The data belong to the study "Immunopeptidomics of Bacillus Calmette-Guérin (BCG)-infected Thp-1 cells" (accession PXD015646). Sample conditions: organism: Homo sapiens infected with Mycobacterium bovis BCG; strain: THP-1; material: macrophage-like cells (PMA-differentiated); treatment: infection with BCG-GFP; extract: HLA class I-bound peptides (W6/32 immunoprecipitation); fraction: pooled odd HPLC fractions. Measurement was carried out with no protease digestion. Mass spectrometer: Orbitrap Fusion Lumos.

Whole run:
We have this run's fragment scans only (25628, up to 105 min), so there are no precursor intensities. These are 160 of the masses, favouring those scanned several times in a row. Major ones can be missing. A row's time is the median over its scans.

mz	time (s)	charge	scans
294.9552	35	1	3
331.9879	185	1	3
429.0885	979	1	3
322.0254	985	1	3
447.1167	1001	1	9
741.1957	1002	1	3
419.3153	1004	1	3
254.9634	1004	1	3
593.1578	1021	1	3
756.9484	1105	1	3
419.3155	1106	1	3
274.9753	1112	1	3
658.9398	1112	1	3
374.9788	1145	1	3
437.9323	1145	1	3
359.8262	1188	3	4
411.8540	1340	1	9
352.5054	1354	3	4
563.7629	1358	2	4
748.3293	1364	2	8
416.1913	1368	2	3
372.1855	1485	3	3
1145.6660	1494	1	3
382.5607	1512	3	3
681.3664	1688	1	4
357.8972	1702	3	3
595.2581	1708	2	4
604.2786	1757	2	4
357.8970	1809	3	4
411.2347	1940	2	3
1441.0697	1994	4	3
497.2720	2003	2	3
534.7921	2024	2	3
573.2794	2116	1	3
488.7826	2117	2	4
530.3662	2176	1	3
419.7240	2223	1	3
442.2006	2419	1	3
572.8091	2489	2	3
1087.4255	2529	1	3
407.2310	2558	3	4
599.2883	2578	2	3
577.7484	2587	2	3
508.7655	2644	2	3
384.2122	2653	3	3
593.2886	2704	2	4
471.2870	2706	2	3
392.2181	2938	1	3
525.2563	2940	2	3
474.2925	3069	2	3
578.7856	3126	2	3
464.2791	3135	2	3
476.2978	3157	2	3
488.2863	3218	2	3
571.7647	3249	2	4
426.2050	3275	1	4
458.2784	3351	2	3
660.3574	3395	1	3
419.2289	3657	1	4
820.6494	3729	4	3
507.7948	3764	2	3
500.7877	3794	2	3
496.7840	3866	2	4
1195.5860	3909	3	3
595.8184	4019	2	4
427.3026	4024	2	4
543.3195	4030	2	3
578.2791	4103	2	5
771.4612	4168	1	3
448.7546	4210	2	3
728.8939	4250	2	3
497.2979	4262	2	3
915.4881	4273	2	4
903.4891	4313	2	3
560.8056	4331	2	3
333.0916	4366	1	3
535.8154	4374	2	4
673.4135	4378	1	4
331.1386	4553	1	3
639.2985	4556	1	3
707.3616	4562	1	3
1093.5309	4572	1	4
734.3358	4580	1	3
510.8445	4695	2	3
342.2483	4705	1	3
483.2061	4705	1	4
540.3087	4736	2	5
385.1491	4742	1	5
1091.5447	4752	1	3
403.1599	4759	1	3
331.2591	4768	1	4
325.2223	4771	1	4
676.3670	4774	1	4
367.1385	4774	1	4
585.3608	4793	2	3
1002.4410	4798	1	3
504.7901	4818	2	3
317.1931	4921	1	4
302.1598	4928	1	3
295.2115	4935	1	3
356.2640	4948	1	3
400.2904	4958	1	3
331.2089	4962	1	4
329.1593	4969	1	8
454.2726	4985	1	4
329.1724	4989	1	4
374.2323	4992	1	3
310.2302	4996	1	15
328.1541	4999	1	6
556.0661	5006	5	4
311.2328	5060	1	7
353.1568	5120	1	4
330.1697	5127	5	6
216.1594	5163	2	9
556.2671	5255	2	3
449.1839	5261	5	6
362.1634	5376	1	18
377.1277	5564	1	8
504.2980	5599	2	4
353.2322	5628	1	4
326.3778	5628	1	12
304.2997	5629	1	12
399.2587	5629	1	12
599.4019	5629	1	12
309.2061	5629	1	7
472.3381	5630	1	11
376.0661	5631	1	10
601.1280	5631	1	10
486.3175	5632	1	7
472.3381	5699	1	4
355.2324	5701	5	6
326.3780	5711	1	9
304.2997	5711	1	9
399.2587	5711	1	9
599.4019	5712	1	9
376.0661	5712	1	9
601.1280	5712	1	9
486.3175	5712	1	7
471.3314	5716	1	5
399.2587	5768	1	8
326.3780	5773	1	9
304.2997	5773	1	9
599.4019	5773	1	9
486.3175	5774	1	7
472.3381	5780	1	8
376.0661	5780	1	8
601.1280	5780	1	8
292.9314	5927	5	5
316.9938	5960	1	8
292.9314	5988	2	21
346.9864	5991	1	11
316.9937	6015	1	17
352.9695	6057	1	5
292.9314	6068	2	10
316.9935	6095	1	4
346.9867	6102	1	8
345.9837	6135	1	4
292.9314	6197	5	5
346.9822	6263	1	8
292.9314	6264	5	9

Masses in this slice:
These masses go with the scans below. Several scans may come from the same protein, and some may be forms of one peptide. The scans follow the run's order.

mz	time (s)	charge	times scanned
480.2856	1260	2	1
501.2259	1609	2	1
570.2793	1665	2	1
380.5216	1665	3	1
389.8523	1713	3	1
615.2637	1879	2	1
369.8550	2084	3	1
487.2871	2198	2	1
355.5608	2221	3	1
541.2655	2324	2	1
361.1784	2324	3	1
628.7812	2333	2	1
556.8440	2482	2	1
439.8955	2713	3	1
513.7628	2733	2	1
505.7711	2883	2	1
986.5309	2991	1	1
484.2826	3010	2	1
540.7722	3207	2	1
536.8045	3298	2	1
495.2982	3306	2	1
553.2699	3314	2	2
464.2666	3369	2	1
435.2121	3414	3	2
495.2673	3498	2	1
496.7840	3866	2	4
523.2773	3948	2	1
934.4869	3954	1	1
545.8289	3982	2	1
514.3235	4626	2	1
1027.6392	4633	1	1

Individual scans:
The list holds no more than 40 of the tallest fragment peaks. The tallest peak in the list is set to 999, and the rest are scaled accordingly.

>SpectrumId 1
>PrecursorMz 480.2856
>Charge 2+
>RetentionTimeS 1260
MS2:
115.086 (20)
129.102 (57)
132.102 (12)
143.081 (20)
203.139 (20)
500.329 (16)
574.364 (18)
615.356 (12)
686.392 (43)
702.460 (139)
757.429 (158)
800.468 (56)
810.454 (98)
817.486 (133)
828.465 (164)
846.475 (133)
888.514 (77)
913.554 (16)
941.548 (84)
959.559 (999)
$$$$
Interpreted peaks: a2 at 115.086, y1 at 132.102, b2 at 143.081, y2 at 203.139, internal KRSK at 500.329, y5 at 574.364, y6 at 702.460, b7 at 757.429, a8 at 800.468, b8-H2O at 810.454, y7 at 817.486, b8 at 828.465, prec at 959.559
Potential peptides:
#1 AADKRSKAL: near certain
Source protein: ATP synthase F(0) complex subunit j, mitochondrial (ATP5MJ, P56378, Homo sapiens)

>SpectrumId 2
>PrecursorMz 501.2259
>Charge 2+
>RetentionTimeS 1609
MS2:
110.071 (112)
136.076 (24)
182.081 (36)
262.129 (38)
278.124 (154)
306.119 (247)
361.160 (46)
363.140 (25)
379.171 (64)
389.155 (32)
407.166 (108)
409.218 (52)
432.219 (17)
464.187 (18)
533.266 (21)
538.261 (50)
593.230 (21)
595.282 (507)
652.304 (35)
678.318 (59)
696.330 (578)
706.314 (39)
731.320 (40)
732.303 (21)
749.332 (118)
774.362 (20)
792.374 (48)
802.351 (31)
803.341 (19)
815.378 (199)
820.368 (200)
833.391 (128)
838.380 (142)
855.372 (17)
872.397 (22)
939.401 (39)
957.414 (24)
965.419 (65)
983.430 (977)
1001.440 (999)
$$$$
Interpreted peaks: imm(H) at 110.071, imm(Y) at 136.076, y1 at 182.081, a3 at 278.124, b3 at 306.119, a4 at 379.171, b4-H2O at 389.155, b4 at 407.166, y3 at 409.218, b5 at 464.187, y4 at 538.261, b6 at 593.230, y5 at 595.282, y6-H2O at 678.318, y6 at 696.330, b7-H2O at 731.320, b7-NH3 at 732.303, b7 at 749.332, a8 at 792.374, b8-H2O at 802.351, b8-NH3 at 803.341, y7-H2O at 815.378, b8 at 820.368, y7 at 833.391, y8-H2O at 872.397, prec at 1001.440
Potential peptides:
#1 (-17.03)-QGHTGERAY: near certain
Source protein: Zinc finger protein 417 (ZNF417, Q8TAU3, Homo sapiens) (or a close relative)

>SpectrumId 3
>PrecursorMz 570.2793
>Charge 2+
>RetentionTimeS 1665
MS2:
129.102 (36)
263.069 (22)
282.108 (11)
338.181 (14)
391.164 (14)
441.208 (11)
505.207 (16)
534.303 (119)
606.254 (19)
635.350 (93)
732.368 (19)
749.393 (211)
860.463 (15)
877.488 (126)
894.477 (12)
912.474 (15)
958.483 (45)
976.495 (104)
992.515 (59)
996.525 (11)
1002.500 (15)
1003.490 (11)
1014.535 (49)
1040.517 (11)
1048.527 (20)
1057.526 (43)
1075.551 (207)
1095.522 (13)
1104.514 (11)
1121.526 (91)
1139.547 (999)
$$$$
Interpreted peaks: b2 at 263.069, y2 at 338.181, b3 at 391.164, b4-CH4SO at 441.208, b4 at 505.207, y4 at 534.303, b5 at 606.254, y5 at 635.350, y6-NH3 at 732.368, y6 at 749.393, y7-NH3 at 860.463, y7 at 877.488, b8-CH4SO at 894.477, b8 at 958.483, y8 at 992.515, prec at 1139.547
Potential peptides:
#1 M(+15.99)DKNTPVRY: near certain
Source protein: Eukaryotic translation initiation factor 3 subunit M (EIF3M, Q7L2H7, Homo sapiens)

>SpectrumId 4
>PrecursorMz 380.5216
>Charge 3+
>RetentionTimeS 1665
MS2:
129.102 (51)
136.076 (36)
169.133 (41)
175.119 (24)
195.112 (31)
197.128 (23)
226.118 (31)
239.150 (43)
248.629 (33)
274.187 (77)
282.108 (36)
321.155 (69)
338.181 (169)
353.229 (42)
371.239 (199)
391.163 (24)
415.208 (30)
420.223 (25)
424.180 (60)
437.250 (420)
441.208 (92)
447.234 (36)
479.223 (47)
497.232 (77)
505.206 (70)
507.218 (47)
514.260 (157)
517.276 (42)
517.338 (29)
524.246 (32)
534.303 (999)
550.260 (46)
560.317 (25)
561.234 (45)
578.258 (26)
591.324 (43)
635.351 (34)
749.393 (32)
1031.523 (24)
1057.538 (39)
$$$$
The same neutral mass as scan 3, in a different charge state and at about the same time. Recurring here: scan 3's b3, b4, y2, y4, y5 and y6.
Interpreted peaks: imm(Y) at 136.076, internal PV-CO at 169.133, internal PV at 197.128, y2-NH3 at 321.155, y2 at 338.181, internal PVR at 353.229, b3 at 391.163, y3-NH3 at 420.223, y3 at 437.250, b4-CH4SO at 441.208, b4 at 505.206, y4-NH3 at 517.276, y4 at 534.303, y5 at 635.351, y6 at 749.393
Potential peptides:
#1 M(+15.99)DKNTPVRY: near certain
Source protein: Eukaryotic translation initiation factor 3 subunit M (EIF3M, Q7L2H7, Homo sapiens)

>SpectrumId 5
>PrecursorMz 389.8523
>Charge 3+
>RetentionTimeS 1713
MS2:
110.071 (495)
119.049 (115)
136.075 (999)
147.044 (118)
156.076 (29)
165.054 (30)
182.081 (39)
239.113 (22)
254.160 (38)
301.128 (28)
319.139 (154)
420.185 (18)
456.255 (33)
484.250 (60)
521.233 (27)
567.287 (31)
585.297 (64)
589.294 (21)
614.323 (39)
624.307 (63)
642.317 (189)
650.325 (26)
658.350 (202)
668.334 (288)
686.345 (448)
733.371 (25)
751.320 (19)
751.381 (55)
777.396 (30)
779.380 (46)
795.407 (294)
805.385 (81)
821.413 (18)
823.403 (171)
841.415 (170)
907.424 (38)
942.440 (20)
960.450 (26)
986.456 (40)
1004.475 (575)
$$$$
Interpreted peaks: imm(H) at 110.071, imm(Y) at 136.075, y1 at 182.081, internal TH at 239.113, internal PR at 254.160, y2-H2O at 301.128, y2 at 319.139, y3 at 420.185, internal PRTE at 484.250, y4 at 521.233, internal PRTET at 585.297, internal PRTETT at 686.345, y6 at 751.320, y7 at 907.424, b8 at 986.456, y8 at 1004.475
Potential peptides:
#1 YPRTETTHY: near certain
Source protein: DNA topoisomerase 3-beta-1 (TOP3B, O95985, Homo sapiens)

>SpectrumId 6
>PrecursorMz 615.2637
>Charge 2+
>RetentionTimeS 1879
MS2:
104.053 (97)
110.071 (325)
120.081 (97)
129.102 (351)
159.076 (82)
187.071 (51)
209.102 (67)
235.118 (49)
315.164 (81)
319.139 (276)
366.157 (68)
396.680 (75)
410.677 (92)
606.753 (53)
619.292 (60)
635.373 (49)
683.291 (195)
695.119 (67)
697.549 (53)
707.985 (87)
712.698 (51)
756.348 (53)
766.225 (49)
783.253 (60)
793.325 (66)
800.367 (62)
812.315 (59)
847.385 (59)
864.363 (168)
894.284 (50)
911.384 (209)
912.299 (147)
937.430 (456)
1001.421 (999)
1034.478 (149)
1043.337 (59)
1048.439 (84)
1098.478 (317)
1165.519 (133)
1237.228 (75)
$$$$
Interpreted peaks: imm(M) at 104.053, imm(H) at 110.071, internal HA at 209.102, internal PH at 235.118, y2 at 319.139, b3 at 366.157, prec-NH3^2 at 606.753, y6 at 793.325, y7-CH4SO at 800.367, b7 at 812.315, b8-CH4SO at 847.385, y7 at 864.363, b8 at 911.384, y8 at 1001.421, y9-CH4SO at 1034.478, b9 at 1048.439, y9 at 1098.478
Potential peptides:
#1 MPHANM(+15.99)NVHY: near certain
Source protein: MSL complex subunit 3 (MSL3, Q8N5Y2, Homo sapiens)

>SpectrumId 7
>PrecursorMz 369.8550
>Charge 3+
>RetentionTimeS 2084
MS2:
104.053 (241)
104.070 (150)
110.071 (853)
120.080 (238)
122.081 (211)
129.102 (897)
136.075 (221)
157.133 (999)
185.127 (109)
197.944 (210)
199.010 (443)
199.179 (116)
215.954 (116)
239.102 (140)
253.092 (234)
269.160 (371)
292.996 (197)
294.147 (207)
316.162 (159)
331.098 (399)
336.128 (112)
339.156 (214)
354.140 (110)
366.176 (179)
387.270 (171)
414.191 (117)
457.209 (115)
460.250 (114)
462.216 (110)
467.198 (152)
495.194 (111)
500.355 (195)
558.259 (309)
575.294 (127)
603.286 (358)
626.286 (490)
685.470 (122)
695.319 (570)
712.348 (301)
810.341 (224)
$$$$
Interpreted peaks: imm(M) at 104.053, imm(H) at 110.071, imm(Y) at 136.075, a2 at 157.133, b2 at 185.127, y2 at 294.147, internal DHT-H2O at 336.128, y5-H2O^2 at 339.156, internal DHT at 354.140, internal LDH at 366.176, y3 at 457.209, y7^2 at 462.216, y4 at 558.259, y5 at 695.319, y6 at 810.341
Potential peptides:
#1 AILDHTYKM(+15.99): near certain
Source protein: Actin-like protein 6A (ACTL6A, O96019, Homo sapiens)

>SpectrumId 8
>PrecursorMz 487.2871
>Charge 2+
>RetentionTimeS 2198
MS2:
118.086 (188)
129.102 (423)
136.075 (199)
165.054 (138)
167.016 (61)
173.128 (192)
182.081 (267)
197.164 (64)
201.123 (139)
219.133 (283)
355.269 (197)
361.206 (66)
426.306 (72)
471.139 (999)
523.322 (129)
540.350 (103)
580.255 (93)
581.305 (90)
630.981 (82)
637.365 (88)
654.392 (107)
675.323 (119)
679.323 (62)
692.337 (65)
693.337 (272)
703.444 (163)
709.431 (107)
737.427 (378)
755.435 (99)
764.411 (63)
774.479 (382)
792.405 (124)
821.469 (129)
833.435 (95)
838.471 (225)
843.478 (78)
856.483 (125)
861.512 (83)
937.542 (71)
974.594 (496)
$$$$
Interpreted peaks: y1 at 118.086, y2-H2O at 201.123, y2 at 219.133, b3 at 355.269, b4 at 426.306, b5-NH3 at 523.322, b5 at 540.350, b6-NH3 at 637.365, b6 at 654.392, b7-H2O at 737.427, b7 at 755.435, b8-H2O at 838.471, b8 at 856.483
Potential peptides:
#1 KLIANNTTV: near certain
Source protein: Actin-like protein 6A (ACTL6A, O96019, Homo sapiens)

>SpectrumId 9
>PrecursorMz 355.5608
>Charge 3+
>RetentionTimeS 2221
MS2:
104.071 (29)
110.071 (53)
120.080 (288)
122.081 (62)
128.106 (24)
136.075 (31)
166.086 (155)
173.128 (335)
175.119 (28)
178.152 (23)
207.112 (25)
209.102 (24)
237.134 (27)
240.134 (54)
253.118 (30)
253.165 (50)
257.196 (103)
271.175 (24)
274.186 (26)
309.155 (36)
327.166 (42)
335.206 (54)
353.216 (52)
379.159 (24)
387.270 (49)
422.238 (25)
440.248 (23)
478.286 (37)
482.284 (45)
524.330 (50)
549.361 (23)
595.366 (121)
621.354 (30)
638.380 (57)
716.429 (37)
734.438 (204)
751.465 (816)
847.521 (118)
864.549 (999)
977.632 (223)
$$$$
Interpreted peaks: imm(H) at 110.071, a2 at 173.128, internal AH at 209.102, internal HV at 237.134, b5^2 at 271.175, y3 at 387.270, internal LRAH at 478.286, y4 at 524.330, y5 at 595.366, y6-NH3 at 734.438, y6 at 751.465, y7-NH3 at 847.521, y7 at 864.549, y8 at 977.632
Potential peptides:
#1 SLLRAHVRL: near certain
Source protein: Transcription factor Sp2 (SP2, Q02086, Homo sapiens)

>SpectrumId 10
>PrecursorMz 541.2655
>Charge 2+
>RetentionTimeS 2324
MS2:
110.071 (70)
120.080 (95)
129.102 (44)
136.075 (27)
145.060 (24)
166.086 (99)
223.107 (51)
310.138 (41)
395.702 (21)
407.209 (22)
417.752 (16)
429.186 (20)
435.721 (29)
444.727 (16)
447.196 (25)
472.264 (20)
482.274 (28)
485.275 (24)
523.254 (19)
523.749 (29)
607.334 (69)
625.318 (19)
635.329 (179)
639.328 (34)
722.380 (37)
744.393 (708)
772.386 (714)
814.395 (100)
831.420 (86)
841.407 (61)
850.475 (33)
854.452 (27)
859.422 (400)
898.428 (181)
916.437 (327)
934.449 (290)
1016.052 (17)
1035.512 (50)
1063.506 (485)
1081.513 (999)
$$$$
Interpreted peaks: imm(H) at 110.071, imm(F) at 120.080, imm(Y) at 136.075, internal SG at 145.060, y1 at 166.086, y2 at 223.107, y3 at 310.138, y4-H2O at 429.186, y4 at 447.196, b4 at 472.264, a5 at 607.334, internal PRAYH at 625.318, b5 at 635.329, a6 at 744.393, b6 at 772.386, a7 at 831.420, b7-H2O at 841.407, b7 at 859.422, b8-H2O at 898.428, b8 at 916.437, y8 at 934.449, prec at 1081.513
Potential peptides:
#1 FPRAYHSGF: near certain
Source protein: Lysine-specific demethylase 5B (KDM5B, Q9UGL1, Homo sapiens) (or a close relative)

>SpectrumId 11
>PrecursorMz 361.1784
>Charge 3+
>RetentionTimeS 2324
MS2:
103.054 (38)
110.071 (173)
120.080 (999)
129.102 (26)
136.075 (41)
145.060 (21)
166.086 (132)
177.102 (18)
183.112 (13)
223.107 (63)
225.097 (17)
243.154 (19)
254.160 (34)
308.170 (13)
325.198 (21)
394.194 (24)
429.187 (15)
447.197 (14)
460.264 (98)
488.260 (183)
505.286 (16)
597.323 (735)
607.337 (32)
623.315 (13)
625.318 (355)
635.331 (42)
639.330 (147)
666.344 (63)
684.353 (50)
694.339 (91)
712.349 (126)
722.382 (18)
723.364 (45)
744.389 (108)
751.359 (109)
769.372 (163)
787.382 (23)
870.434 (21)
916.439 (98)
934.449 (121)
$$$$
The same neutral mass as scan 10, at another charge and at about the same time. Recurring here: that scan's b5, b8, y1, y2, y4 and y8.
Interpreted peaks: imm(H) at 110.071, imm(F) at 120.080, imm(Y) at 136.075, y1 at 166.086, y2 at 223.107, internal PRA at 325.198, y4-H2O at 429.187, y4 at 447.197, internal PRAY at 488.260, a5 at 607.337, internal PRAYH at 625.318, b5 at 635.331, internal PRAYHS at 712.349, b8 at 916.439, y8 at 934.449
Potential peptides:
#1 FPRAYHSGF: near certain
Source protein: Lysine-specific demethylase 5B (KDM5B, Q9UGL1, Homo sapiens) (or a close relative)

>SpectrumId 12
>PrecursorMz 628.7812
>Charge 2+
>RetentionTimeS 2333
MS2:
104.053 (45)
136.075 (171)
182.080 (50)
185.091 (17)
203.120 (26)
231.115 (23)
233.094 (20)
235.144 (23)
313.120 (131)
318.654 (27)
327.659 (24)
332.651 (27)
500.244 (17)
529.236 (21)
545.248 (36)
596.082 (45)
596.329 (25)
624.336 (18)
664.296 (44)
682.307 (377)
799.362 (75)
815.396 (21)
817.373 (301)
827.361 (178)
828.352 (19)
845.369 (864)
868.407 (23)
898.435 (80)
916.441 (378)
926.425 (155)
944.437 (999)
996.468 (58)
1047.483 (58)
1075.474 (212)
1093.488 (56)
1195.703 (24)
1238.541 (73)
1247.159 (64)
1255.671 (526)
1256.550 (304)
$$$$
Interpreted peaks: imm(M) at 104.053, imm(Y) at 136.075, y1 at 182.080, internal VM-CO at 203.120, internal VM at 231.115, a2 at 233.094, y2 at 313.120, b5-H2O^2 at 332.651, b8-H2O^2 at 529.236, b4 at 545.248, b5-H2O at 664.296, b5 at 682.307, a6 at 817.373, b6-H2O at 827.361, b6 at 845.369, y6 at 868.407, a7 at 916.441, b7-H2O at 926.425, b7 at 944.437, y7 at 996.468, a8 at 1047.483, b8 at 1075.474, prec at 1256.550
Potential peptides:
#1 EMQRHYVMY: near certain
Source protein: Transducin-like enhancer protein 3 (TLE3, Q04726, Homo sapiens) (or a close relative)

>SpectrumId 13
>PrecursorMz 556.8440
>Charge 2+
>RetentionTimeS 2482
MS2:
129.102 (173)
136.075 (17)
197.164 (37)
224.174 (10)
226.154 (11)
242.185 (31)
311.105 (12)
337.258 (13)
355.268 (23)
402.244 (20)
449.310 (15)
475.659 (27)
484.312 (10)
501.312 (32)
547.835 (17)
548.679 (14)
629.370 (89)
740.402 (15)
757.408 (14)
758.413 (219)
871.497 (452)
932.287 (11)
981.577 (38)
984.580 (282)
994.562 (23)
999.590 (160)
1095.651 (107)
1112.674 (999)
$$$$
Interpreted peaks: b2-H2O at 224.174, b2 at 242.185, b3-H2O at 337.258, b3 at 355.268, y3 at 402.244, b4 at 484.312, y4 at 501.312, prec-H2O^2 at 547.835, y5 at 629.370, y6-H2O at 740.402, y6 at 758.413, y7 at 871.497, b8 at 981.577, y8 at 984.580, prec at 1112.674
Potential peptides:
#1 KLLEQVNRI: near certain
Source protein: Glypican-5 (GPC5, P78333, Homo sapiens)

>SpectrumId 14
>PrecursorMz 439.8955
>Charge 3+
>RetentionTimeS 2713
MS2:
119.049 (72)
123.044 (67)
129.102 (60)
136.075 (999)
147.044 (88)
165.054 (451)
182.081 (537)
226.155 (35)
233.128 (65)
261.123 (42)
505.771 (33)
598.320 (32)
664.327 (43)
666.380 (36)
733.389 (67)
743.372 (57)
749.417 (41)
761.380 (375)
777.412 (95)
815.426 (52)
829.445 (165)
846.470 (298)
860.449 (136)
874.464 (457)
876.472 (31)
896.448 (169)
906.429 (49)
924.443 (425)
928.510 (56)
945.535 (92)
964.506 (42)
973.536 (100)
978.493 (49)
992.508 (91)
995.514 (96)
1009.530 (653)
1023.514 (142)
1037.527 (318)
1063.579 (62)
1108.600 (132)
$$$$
Interpreted peaks: imm(Y) at 136.075, y1 at 182.081, internal PK at 226.155, a2 at 233.128, b2 at 261.123, internal PKKED at 598.320, a6 at 733.389, b6-H2O at 743.372, b6 at 761.380, a7 at 896.448, b7-H2O at 906.429, b7 at 924.443, a8 at 1009.530, b8 at 1037.527
Potential peptides:
#1 YPKKEDYIVY: near certain
Source protein: Urokinase-type plasminogen activator (PLAU, P00749, Homo sapiens)

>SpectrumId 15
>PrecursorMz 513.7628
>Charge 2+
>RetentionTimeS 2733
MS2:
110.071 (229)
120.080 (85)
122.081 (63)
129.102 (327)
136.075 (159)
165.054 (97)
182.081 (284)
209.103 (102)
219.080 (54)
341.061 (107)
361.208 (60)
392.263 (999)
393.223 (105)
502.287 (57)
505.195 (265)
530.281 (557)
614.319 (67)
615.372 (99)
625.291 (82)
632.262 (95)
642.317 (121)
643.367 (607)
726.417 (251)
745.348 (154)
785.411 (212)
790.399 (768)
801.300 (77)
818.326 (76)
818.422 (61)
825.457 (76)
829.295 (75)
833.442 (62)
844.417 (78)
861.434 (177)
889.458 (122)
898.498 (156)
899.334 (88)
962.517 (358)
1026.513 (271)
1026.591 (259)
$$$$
Interpreted peaks: imm(H) at 110.071, imm(F) at 120.080, b2 at 209.103, b4 at 393.223, a5 at 502.287, b5 at 530.281, a6 at 615.372, b6 at 643.367, b7 at 790.399, y7 at 818.422, y8-CH4SO at 825.457, a8 at 833.442, b8 at 861.434, y8 at 889.458, prec at 1026.513
Potential peptides:
#1 HAALHLM(+15.99)AF: near certain
Source protein: Lysosomal membrane ascorbate-dependent ferrireductase CYB561A3 (CYB561A3, Q8NBI2, Homo sapiens)

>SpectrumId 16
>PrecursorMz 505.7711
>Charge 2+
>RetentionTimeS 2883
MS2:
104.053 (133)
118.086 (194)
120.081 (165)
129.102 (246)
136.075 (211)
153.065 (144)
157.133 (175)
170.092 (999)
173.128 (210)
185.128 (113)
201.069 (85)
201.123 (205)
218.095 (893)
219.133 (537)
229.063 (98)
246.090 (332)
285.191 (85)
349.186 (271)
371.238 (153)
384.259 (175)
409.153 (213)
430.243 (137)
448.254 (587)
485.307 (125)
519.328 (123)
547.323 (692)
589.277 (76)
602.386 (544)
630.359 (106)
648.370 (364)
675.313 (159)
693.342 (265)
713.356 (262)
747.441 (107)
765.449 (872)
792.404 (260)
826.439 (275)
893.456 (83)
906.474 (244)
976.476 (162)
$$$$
Interpreted peaks: imm(M) at 104.053, y1 at 118.086, imm(Y) at 136.075, y2-H2O at 201.123, a2 at 218.095, y2 at 219.133, b2-NH3 at 229.063, b2 at 246.090, internal GKV at 285.191, internal YGK at 349.186, internal GKVV at 384.259, b3 at 409.153, internal YGKV at 448.254, y6 at 602.386, b6 at 693.342, y7-H2O at 747.441, y7 at 765.449, b7 at 792.404, b8 at 893.456
Potential peptides:
#1 NMYGKVVTV: near certain
Source protein: Transcription elongation factor SPT5 (SUPT5H, O00267, Homo sapiens)

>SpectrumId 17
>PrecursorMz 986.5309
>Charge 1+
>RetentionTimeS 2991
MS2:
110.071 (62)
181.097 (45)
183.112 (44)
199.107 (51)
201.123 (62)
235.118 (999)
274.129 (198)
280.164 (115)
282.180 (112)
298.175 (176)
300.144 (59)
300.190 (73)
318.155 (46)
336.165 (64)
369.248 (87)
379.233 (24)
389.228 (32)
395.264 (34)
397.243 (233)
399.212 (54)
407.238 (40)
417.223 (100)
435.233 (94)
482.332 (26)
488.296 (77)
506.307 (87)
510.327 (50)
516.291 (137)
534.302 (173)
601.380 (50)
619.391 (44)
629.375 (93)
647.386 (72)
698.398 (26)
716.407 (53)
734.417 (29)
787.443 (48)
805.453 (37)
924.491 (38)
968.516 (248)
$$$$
Interpreted peaks: imm(H) at 110.071, internal PT-H2O at 181.097, internal TV-H2O at 183.112, internal PT at 199.107, internal TV at 201.123, b2 at 235.118, internal PTV-H2O at 280.164, internal TVV-H2O at 282.180, internal PTV at 298.175, internal TVV at 300.190, b3 at 336.165, internal PTVV at 397.243, a4 at 407.238, b4-H2O at 417.223, b4 at 435.233, a5 at 506.307, internal PTVVI at 510.327, b5-H2O at 516.291, b5 at 534.302, a6 at 619.391, b6-H2O at 629.375, b6 at 647.386, b7-H2O at 716.407, b7 at 734.417, b8-H2O at 787.443, b8 at 805.453, prec-H2O at 968.516
Potential peptides:
#1 HPTVVISAY: near certain
Source protein: T-complex protein 1 subunit gamma (CCT3, P49368, Homo sapiens)

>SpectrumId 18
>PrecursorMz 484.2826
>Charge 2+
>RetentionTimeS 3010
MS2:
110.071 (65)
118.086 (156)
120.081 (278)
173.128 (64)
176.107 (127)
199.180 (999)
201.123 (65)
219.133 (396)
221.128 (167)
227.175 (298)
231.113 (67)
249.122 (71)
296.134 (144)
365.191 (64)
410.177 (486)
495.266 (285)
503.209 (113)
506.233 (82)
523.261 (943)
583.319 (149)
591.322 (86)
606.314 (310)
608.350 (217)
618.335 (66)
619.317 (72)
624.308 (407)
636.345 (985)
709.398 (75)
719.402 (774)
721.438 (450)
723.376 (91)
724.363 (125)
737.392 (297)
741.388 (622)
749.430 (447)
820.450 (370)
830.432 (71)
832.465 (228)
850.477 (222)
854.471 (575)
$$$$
Interpreted peaks: imm(H) at 110.071, y1 at 118.086, a2 at 199.180, y2-H2O at 201.123, y2 at 219.133, b2 at 227.175, internal GTH at 296.134, internal HNI at 365.191, internal GTHN at 410.177, y5 at 583.319, a6 at 608.350, b6-H2O at 618.335, b6-NH3 at 619.317, b6 at 636.345, a7 at 721.438, y7-H2O at 723.376, y7-NH3 at 724.363, y7 at 741.388, b7 at 749.430, b8-H2O at 832.465, b8 at 850.477, y8 at 854.471
Potential peptides:
#1 ILGTHNITV: near certain
Source protein: Integrator complex subunit 7 (INTS7, Q9NVH2, Homo sapiens)

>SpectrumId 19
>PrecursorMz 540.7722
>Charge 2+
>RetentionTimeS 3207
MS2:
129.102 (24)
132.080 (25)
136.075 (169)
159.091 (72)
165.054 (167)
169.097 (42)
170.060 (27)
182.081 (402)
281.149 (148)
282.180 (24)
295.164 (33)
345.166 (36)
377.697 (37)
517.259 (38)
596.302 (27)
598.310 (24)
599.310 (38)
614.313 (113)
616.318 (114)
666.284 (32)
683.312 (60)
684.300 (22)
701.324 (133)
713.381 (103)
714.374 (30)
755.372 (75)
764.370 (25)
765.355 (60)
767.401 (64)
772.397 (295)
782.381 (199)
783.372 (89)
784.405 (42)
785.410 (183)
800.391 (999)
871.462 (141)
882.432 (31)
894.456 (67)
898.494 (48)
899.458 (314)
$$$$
Interpreted peaks: imm(Y) at 136.075, imm(W) at 159.091, y1 at 182.081, y2 at 281.149, internal PKDSSV at 614.313, b6-H2O at 683.312, b6-NH3 at 684.300, b6 at 701.324, a7 at 772.397, b7-H2O at 782.381, b7-NH3 at 783.372, b7 at 800.391, a8 at 871.462, b8-NH3 at 882.432, y8 at 894.456, b8 at 899.458
Potential peptides:
#1 WPKDSSVVY: near certain
Source protein: Zinc finger and BTB domain-containing protein 21 (ZBTB21, Q9ULJ3, Homo sapiens)

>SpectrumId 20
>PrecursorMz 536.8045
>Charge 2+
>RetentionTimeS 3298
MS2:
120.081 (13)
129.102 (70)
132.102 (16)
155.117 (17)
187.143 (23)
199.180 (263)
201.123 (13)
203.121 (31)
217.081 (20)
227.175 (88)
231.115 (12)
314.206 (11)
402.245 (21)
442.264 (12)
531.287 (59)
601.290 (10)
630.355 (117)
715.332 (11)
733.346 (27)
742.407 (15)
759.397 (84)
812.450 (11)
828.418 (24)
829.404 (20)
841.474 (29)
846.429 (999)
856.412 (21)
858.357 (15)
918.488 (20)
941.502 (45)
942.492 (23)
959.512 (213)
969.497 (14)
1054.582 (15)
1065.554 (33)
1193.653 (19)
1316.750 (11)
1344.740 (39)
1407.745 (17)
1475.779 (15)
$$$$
Interpreted peaks: y1 at 132.102, a2 at 199.180, internal LS at 201.123, internal SE at 217.081, b2 at 227.175, b3 at 314.206, y3 at 402.245, y4 at 531.287, y5 at 630.355, y6 at 759.397, y7-H2O at 828.418, y7-NH3 at 829.404, y7 at 846.429, b8 at 941.502, y8-NH3 at 942.492, y8 at 959.512
Potential peptides:
#1 ILSEVERNL: near certain
Source protein: T-complex protein 1 subunit gamma (CCT3, P49368, Homo sapiens)

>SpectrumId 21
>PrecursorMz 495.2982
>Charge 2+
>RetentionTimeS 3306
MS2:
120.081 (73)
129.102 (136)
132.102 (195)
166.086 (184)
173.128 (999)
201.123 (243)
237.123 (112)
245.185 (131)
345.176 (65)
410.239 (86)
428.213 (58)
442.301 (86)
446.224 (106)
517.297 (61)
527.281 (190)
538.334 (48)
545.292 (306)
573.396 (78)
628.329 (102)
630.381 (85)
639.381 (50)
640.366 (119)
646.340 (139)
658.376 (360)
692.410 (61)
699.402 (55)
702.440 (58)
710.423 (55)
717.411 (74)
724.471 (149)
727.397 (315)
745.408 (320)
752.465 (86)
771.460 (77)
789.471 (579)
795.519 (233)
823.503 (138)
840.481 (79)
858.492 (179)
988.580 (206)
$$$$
Interpreted peaks: y1 at 132.102, a2 at 173.128, b2 at 201.123, y2 at 245.185, internal SEK at 345.176, internal KTVL at 442.301, internal SEKT at 446.224, a5 at 517.297, b5-H2O at 527.281, b5 at 545.292, y5 at 573.396, b6-H2O at 628.329, b6 at 646.340, y6 at 702.440, a7 at 717.411, b7-H2O at 727.397, b7 at 745.408, y7-H2O at 771.460, y7 at 789.471, b8-H2O at 840.481, b8 at 858.492
Potential peptides:
#1 SLSEKTVLL: near certain
Source protein: CD59 glycoprotein (CD59, P13987, Homo sapiens)

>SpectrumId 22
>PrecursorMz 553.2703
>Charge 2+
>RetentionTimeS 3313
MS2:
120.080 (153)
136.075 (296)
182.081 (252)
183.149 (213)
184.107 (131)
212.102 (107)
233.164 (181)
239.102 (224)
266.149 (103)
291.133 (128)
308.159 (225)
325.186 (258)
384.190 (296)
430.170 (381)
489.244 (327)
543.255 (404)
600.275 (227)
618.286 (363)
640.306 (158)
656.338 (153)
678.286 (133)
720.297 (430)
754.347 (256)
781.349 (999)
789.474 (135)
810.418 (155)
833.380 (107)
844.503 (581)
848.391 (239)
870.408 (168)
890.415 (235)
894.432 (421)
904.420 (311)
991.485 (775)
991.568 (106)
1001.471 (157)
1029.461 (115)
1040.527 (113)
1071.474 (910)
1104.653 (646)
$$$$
Interpreted peaks: imm(Y) at 136.075, y1 at 182.081, a2 at 184.107, b2 at 212.102, y2 at 239.102, b3-NH3 at 308.159, b3 at 325.186, internal YEH at 430.170, y4 at 489.244, internal IYEH at 543.255, y5 at 618.286, internal PIYEH at 640.306, b6 at 754.347, y6 at 781.349, y7 at 894.432, y8 at 991.485
Potential peptides:
#1 NPIYEHIGY: near certain
Source protein: Beta-chimaerin (CHN2, P52757, Homo sapiens)

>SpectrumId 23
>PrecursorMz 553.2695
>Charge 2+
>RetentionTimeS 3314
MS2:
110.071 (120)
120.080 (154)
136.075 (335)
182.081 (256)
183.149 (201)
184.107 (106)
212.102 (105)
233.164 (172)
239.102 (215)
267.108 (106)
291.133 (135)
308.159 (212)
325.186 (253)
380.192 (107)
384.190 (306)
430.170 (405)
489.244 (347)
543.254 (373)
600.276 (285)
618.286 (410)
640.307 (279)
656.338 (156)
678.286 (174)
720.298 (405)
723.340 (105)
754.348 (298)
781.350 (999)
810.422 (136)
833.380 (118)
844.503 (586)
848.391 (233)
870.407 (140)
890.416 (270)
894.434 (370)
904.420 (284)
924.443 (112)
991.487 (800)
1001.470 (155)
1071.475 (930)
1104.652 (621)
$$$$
Same precursor as scan 22 and at about the same time. Shared peaks include scan 22's b6, y1, y2, y4, y5, y6, y7 and y8.
Interpreted peaks: imm(H) at 110.071, imm(Y) at 136.075, y1 at 182.081, a2 at 184.107, b2 at 212.102, y2 at 239.102, internal EH at 267.108, b3-NH3 at 308.159, b3 at 325.186, internal EHI at 380.192, internal YEH at 430.170, y4 at 489.244, internal IYEH at 543.254, y5 at 618.286, internal PIYEH at 640.307, b6 at 754.348, y6 at 781.350, y7 at 894.434, y8 at 991.487
Potential peptides:
#1 NPIYEHIGY: near certain
Source protein: Beta-chimaerin (CHN2, P52757, Homo sapiens)

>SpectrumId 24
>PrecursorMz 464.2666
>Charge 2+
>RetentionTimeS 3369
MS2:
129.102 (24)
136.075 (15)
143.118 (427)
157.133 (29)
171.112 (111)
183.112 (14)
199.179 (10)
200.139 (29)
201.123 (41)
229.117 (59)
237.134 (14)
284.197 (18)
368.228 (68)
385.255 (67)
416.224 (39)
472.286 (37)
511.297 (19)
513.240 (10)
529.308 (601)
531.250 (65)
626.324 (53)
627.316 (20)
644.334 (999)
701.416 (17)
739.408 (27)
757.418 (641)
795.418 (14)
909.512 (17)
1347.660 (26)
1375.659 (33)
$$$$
Interpreted peaks: a2 at 143.118, b2 at 171.112, internal ID-CO at 201.123, internal ID at 229.117, b3 at 284.197, y3-NH3 at 368.228, y3 at 385.255, y4 at 472.286, y5-H2O at 511.297, y5 at 529.308, y6-H2O at 626.324, y6 at 644.334, y7-H2O at 739.408, y7 at 757.418
Potential peptides:
#1 GIIDGSPRL: near certain
Source protein: Protein associated with UVRAG as autophagy enhancer (RUBCNL, Q9H714, Homo sapiens)

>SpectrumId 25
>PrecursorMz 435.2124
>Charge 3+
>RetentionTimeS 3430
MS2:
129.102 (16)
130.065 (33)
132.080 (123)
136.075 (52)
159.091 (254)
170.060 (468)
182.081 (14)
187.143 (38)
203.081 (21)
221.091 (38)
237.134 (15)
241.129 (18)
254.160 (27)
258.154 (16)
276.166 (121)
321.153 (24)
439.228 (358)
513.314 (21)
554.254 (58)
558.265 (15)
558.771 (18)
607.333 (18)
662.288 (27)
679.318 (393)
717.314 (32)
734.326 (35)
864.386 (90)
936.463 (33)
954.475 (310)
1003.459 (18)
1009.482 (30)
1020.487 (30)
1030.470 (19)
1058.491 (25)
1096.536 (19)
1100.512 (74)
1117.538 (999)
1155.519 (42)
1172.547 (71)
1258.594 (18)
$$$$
Interpreted peaks: imm(Y) at 136.075, imm(W) at 159.091, y1 at 182.081, internal PR at 254.160, internal TR at 258.154, y2-NH3 at 321.153, y3 at 439.228, y4 at 554.254, internal PRFYD at 679.318, y5 at 717.314, y6 at 864.386, y7-NH3 at 1003.459, y7 at 1020.487, y8-NH3 at 1100.512, y8 at 1117.538
Potential peptides:
#1 WPRFYDTRY: near certain
Source protein: 5'-3' exonuclease PLD3 (PLD3, Q8IV08, Homo sapiens)

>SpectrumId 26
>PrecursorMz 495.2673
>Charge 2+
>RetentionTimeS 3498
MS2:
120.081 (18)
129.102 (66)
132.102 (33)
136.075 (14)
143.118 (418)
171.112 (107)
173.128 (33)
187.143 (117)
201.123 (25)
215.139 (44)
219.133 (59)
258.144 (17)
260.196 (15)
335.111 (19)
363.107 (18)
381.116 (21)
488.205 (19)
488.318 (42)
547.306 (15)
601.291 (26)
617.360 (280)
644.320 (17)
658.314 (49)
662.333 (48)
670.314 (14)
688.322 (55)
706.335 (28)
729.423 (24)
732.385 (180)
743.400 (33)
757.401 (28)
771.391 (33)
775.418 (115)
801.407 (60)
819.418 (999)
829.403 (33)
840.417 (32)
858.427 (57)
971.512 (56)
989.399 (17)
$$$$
Interpreted peaks: y1 at 132.102, a2 at 143.118, b2 at 171.112, y2-H2O at 201.123, y2 at 219.133, b3 at 258.144, internal SDER at 488.205, y4 at 488.318, y5 at 617.360, b6 at 658.314, y6 at 732.385, a7 at 743.400, b7 at 771.391, y7-H2O at 801.407, y7 at 819.418, b8-H2O at 840.417, b8 at 858.427
Potential peptides:
#1 GLSDERISL: near certain
Source protein: Mitochondrial fission regulator 2 (MTFR2, Q6P444, Homo sapiens)

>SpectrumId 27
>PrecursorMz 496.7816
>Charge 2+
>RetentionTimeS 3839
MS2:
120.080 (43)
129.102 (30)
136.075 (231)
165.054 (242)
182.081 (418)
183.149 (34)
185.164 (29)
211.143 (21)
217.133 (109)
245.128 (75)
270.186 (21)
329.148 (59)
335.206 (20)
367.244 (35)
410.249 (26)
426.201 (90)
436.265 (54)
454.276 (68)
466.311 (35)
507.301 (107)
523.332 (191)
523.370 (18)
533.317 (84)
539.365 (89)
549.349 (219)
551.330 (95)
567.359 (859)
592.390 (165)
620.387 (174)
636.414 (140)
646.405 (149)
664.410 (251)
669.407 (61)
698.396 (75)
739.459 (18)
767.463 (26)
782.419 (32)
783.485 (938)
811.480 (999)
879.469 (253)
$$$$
Interpreted peaks: imm(F) at 120.080, imm(Y) at 136.075, y1 at 182.081, a2 at 183.149, b2 at 211.143, internal PF-CO at 217.133, internal PF at 245.128, y2 at 329.148, b3 at 367.244, y3 at 426.201, internal PRVT at 454.276, b4 at 466.311, a5 at 539.365, b5-H2O at 549.349, internal PRVTP at 551.330, b5 at 567.359, a6 at 636.414, b6-H2O at 646.405, b6 at 664.410, internal PRVTPF at 698.396, y6 at 782.419, a7 at 783.485, b7 at 811.480, y7 at 879.469
Potential peptides:
#1 LPRVTPFY: near certain
Source protein: Ornithine decarboxylase (ODC1, P11926, Homo sapiens)

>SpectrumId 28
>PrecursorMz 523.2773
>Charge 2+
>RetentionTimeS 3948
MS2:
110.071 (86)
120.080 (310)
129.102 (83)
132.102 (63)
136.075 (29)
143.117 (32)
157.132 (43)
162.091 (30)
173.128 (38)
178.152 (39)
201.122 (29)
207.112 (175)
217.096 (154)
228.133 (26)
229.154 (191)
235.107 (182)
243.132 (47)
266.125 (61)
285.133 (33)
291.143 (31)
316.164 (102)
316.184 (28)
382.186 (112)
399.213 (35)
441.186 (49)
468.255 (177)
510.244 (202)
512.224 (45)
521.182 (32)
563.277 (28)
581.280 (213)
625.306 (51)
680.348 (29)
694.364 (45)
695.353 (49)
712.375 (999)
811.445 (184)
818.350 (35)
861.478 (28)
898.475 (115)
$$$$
Interpreted peaks: imm(H) at 110.071, imm(F) at 120.080, y1 at 132.102, a2 at 207.112, b2-H2O at 217.096, b2 at 235.107, internal HQ at 266.125, internal FH at 285.133, b3-H2O at 316.164, internal PFH at 382.186, y4 at 468.255, internal PFHQ at 510.244, internal PFHQA at 581.280, y6-NH3 at 695.353, y6 at 712.375, y7 at 811.445, y8 at 898.475
Potential peptides:
#1 FSVPFHQAL: near certain
Source protein: Damage-control phosphatase ARMT1 (ARMT1, Q9H993, Homo sapiens)

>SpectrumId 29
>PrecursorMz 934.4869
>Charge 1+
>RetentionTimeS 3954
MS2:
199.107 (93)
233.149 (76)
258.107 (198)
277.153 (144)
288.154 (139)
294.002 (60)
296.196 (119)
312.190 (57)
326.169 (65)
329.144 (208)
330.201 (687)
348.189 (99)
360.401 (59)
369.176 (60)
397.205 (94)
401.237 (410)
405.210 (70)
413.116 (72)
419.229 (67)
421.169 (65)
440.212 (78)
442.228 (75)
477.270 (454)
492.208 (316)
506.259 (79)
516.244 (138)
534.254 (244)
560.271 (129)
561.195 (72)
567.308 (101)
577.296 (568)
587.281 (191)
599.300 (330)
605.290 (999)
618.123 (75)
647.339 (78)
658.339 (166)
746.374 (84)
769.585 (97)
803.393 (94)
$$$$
Interpreted peaks: internal PT at 199.107, y2 at 233.149, internal AGE at 258.107, b2 at 277.153, y3-H2O at 312.190, internal AGEA at 329.144, y3 at 330.201, b3 at 348.189, y4 at 401.237, b4 at 405.210, a5 at 506.259, b5-H2O at 516.244, b5 at 534.254, a6 at 577.296, b6-H2O at 587.281, b6 at 605.290, y7 at 658.339, b8 at 803.393
Potential peptides:
#1 YLAGEAPTL: near certain
Source protein: Valine--tRNA ligase (VARS1, P26640, Homo sapiens)

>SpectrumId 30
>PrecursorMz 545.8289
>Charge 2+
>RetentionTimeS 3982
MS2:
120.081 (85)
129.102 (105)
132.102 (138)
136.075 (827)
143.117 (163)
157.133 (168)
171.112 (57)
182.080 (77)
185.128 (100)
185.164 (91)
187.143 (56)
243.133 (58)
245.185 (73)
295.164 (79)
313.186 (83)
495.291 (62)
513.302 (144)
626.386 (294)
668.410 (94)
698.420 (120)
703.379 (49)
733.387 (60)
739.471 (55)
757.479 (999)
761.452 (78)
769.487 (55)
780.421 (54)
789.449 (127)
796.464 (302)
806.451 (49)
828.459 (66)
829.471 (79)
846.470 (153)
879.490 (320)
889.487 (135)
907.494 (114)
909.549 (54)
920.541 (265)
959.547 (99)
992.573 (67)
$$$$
Interpreted peaks: y1 at 132.102, imm(Y) at 136.075, a2 at 143.117, b2 at 171.112, y2 at 245.185, internal PSK at 313.186, internal PSKSI at 513.302, internal PSKSII at 626.386, b7 at 733.387, y7-H2O at 739.471, y7 at 757.479, b8-H2O at 828.459, b8 at 846.470, y8 at 920.541, b9 at 959.547
Potential peptides:
#1 GLYPSKSIIL: toss-up
#2 GLYPSKSILL: toss-up
Source protein: Galectin-9 (LGALS9, O00182, Homo sapiens) (or a close relative)

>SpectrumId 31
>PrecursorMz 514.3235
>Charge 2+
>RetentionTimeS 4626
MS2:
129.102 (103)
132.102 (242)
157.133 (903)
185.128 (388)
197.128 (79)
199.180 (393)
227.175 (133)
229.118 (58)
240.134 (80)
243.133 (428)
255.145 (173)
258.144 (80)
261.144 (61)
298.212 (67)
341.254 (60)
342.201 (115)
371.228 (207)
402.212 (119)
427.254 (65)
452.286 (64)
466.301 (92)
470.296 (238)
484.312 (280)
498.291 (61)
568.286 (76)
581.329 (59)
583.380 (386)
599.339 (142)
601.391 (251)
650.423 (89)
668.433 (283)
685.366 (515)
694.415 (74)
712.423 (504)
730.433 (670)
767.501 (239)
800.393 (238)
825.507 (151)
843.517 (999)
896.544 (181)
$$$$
Interpreted peaks: y1 at 132.102, a2 at 157.133, b2 at 185.128, internal LI-CO at 199.180, internal LI at 227.175, internal VE at 229.118, internal EK-H2O at 240.134, y2-H2O at 243.133, internal EK at 258.144, y2 at 261.144, b3 at 298.212, internal KLV at 341.254, y3-H2O at 342.201, internal IEK at 371.228, b4 at 427.254, y8-NH3^2 at 470.296, internal LIEK at 484.312, y5-H2O at 583.380, y5 at 601.391, b6-H2O at 650.423, b6 at 668.433, y6-H2O at 712.423, y6 at 730.433, b7 at 767.501, y7-H2O at 825.507, y7 at 843.517, b8 at 896.544
Potential peptides:
#1 ALIEKLVEL: near certain
Source protein: DNA polymerase alpha subunit B (POLA2, Q14181, Homo sapiens)

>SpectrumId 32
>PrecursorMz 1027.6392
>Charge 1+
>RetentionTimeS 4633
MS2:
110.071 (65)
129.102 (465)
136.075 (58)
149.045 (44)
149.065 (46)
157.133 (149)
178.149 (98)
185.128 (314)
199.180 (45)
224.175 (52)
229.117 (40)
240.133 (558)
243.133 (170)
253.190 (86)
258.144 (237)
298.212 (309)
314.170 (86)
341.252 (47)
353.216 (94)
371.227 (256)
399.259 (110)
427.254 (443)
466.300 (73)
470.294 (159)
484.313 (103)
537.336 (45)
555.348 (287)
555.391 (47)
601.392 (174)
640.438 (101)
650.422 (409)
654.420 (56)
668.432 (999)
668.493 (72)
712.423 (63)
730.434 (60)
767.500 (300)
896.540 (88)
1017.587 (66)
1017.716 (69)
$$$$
The same neutral mass as scan 31, at another charge and at about the same time. Shared peaks include scan 31's b2, b3, b4, b6, b7, b8, y5 and y6.
Interpreted peaks: a2 at 157.133, b2 at 185.128, internal VE at 229.117, internal EK-H2O at 240.133, y2-H2O at 243.133, internal EK at 258.144, b3 at 298.212, internal KLV at 341.252, internal IEK-H2O at 353.216, internal IEK at 371.227, a4 at 399.259, b4 at 427.254, internal EKLV at 470.294, internal LIEK at 484.313, b5-H2O at 537.336, b5 at 555.348, y5 at 601.392, a6 at 640.438, b6-H2O at 650.422, b6 at 668.432, y6-H2O at 712.423, y6 at 730.434, b7 at 767.500, b8 at 896.540
Potential peptides:
#1 ALIEKLVEL: near certain
Source protein: DNA polymerase alpha subunit B (POLA2, Q14181, Homo sapiens)

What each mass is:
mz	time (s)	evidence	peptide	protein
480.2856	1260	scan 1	AADKRSKAL	ATP5MJ
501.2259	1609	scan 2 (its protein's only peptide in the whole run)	(-17.03)-QGHTGERAY	ZNF417 (or a close relative) (rests on one peptide)
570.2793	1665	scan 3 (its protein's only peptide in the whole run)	M(+15.99)DKNTPVRY	EIF3M (rests on one peptide)
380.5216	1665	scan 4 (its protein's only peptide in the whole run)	M(+15.99)DKNTPVRY	EIF3M (rests on one peptide)
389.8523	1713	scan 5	YPRTETTHY	TOP3B
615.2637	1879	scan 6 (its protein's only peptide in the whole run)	MPHANM(+15.99)NVHY	MSL3 (rests on one peptide)
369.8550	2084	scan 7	AILDHTYKM(+15.99)	ACTL6A
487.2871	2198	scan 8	KLIANNTTV	ACTL6A
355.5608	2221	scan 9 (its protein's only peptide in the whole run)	SLLRAHVRL	SP2 (rests on one peptide)
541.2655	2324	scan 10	FPRAYHSGF	KDM5B (or a close relative)
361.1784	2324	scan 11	FPRAYHSGF	KDM5B (or a close relative)
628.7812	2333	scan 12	EMQRHYVMY	TLE3 (or a close relative)
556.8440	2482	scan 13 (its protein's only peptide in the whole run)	KLLEQVNRI	GPC5 (rests on one peptide)
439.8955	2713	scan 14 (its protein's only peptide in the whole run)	YPKKEDYIVY	PLAU (rests on one peptide)
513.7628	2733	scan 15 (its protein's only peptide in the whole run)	HAALHLM(+15.99)AF	CYB561A3 (rests on one peptide)
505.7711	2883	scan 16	NMYGKVVTV	SUPT5H
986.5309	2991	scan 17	HPTVVISAY	CCT3
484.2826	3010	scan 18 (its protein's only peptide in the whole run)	ILGTHNITV	INTS7 (rests on one peptide)
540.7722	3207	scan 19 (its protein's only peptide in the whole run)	WPKDSSVVY	ZBTB21 (rests on one peptide)
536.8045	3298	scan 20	ILSEVERNL	CCT3
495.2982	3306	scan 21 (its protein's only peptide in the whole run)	SLSEKTVLL	CD59 (rests on one peptide)
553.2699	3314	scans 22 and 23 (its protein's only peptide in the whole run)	NPIYEHIGY	CHN2 (rests on one peptide)
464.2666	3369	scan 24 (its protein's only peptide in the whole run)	GIIDGSPRL	RUBCNL (rests on one peptide)
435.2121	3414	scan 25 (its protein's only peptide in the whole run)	WPRFYDTRY	PLD3 (rests on one peptide)
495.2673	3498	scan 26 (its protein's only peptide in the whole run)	GLSDERISL	MTFR2 (rests on one peptide)
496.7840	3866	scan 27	LPRVTPFY	ODC1
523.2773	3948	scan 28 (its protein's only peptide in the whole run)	FSVPFHQAL	ARMT1 (rests on one peptide)
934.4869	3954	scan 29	YLAGEAPTL	VARS1
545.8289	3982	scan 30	GLYPSKSIIL (I or L uncertain)	LGALS9 (or a close relative)
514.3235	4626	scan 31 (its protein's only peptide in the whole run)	ALIEKLVEL	POLA2 (rests on one peptide)
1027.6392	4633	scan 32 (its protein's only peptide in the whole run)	ALIEKLVEL	POLA2 (rests on one peptide)

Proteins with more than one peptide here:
- Scans 7 and 8: 2 peptides of Actin-like protein 6A (ACTL6A, O96019, Homo sapiens). These scans cover residues 101-109 and 379-387 of its 429 residues.
- Scans 17 and 20: 2 peptides of T-complex protein 1 subunit gamma (CCT3, P49368, Homo sapiens). These scans cover residues 118-126 and 383-391 of its 545 residues.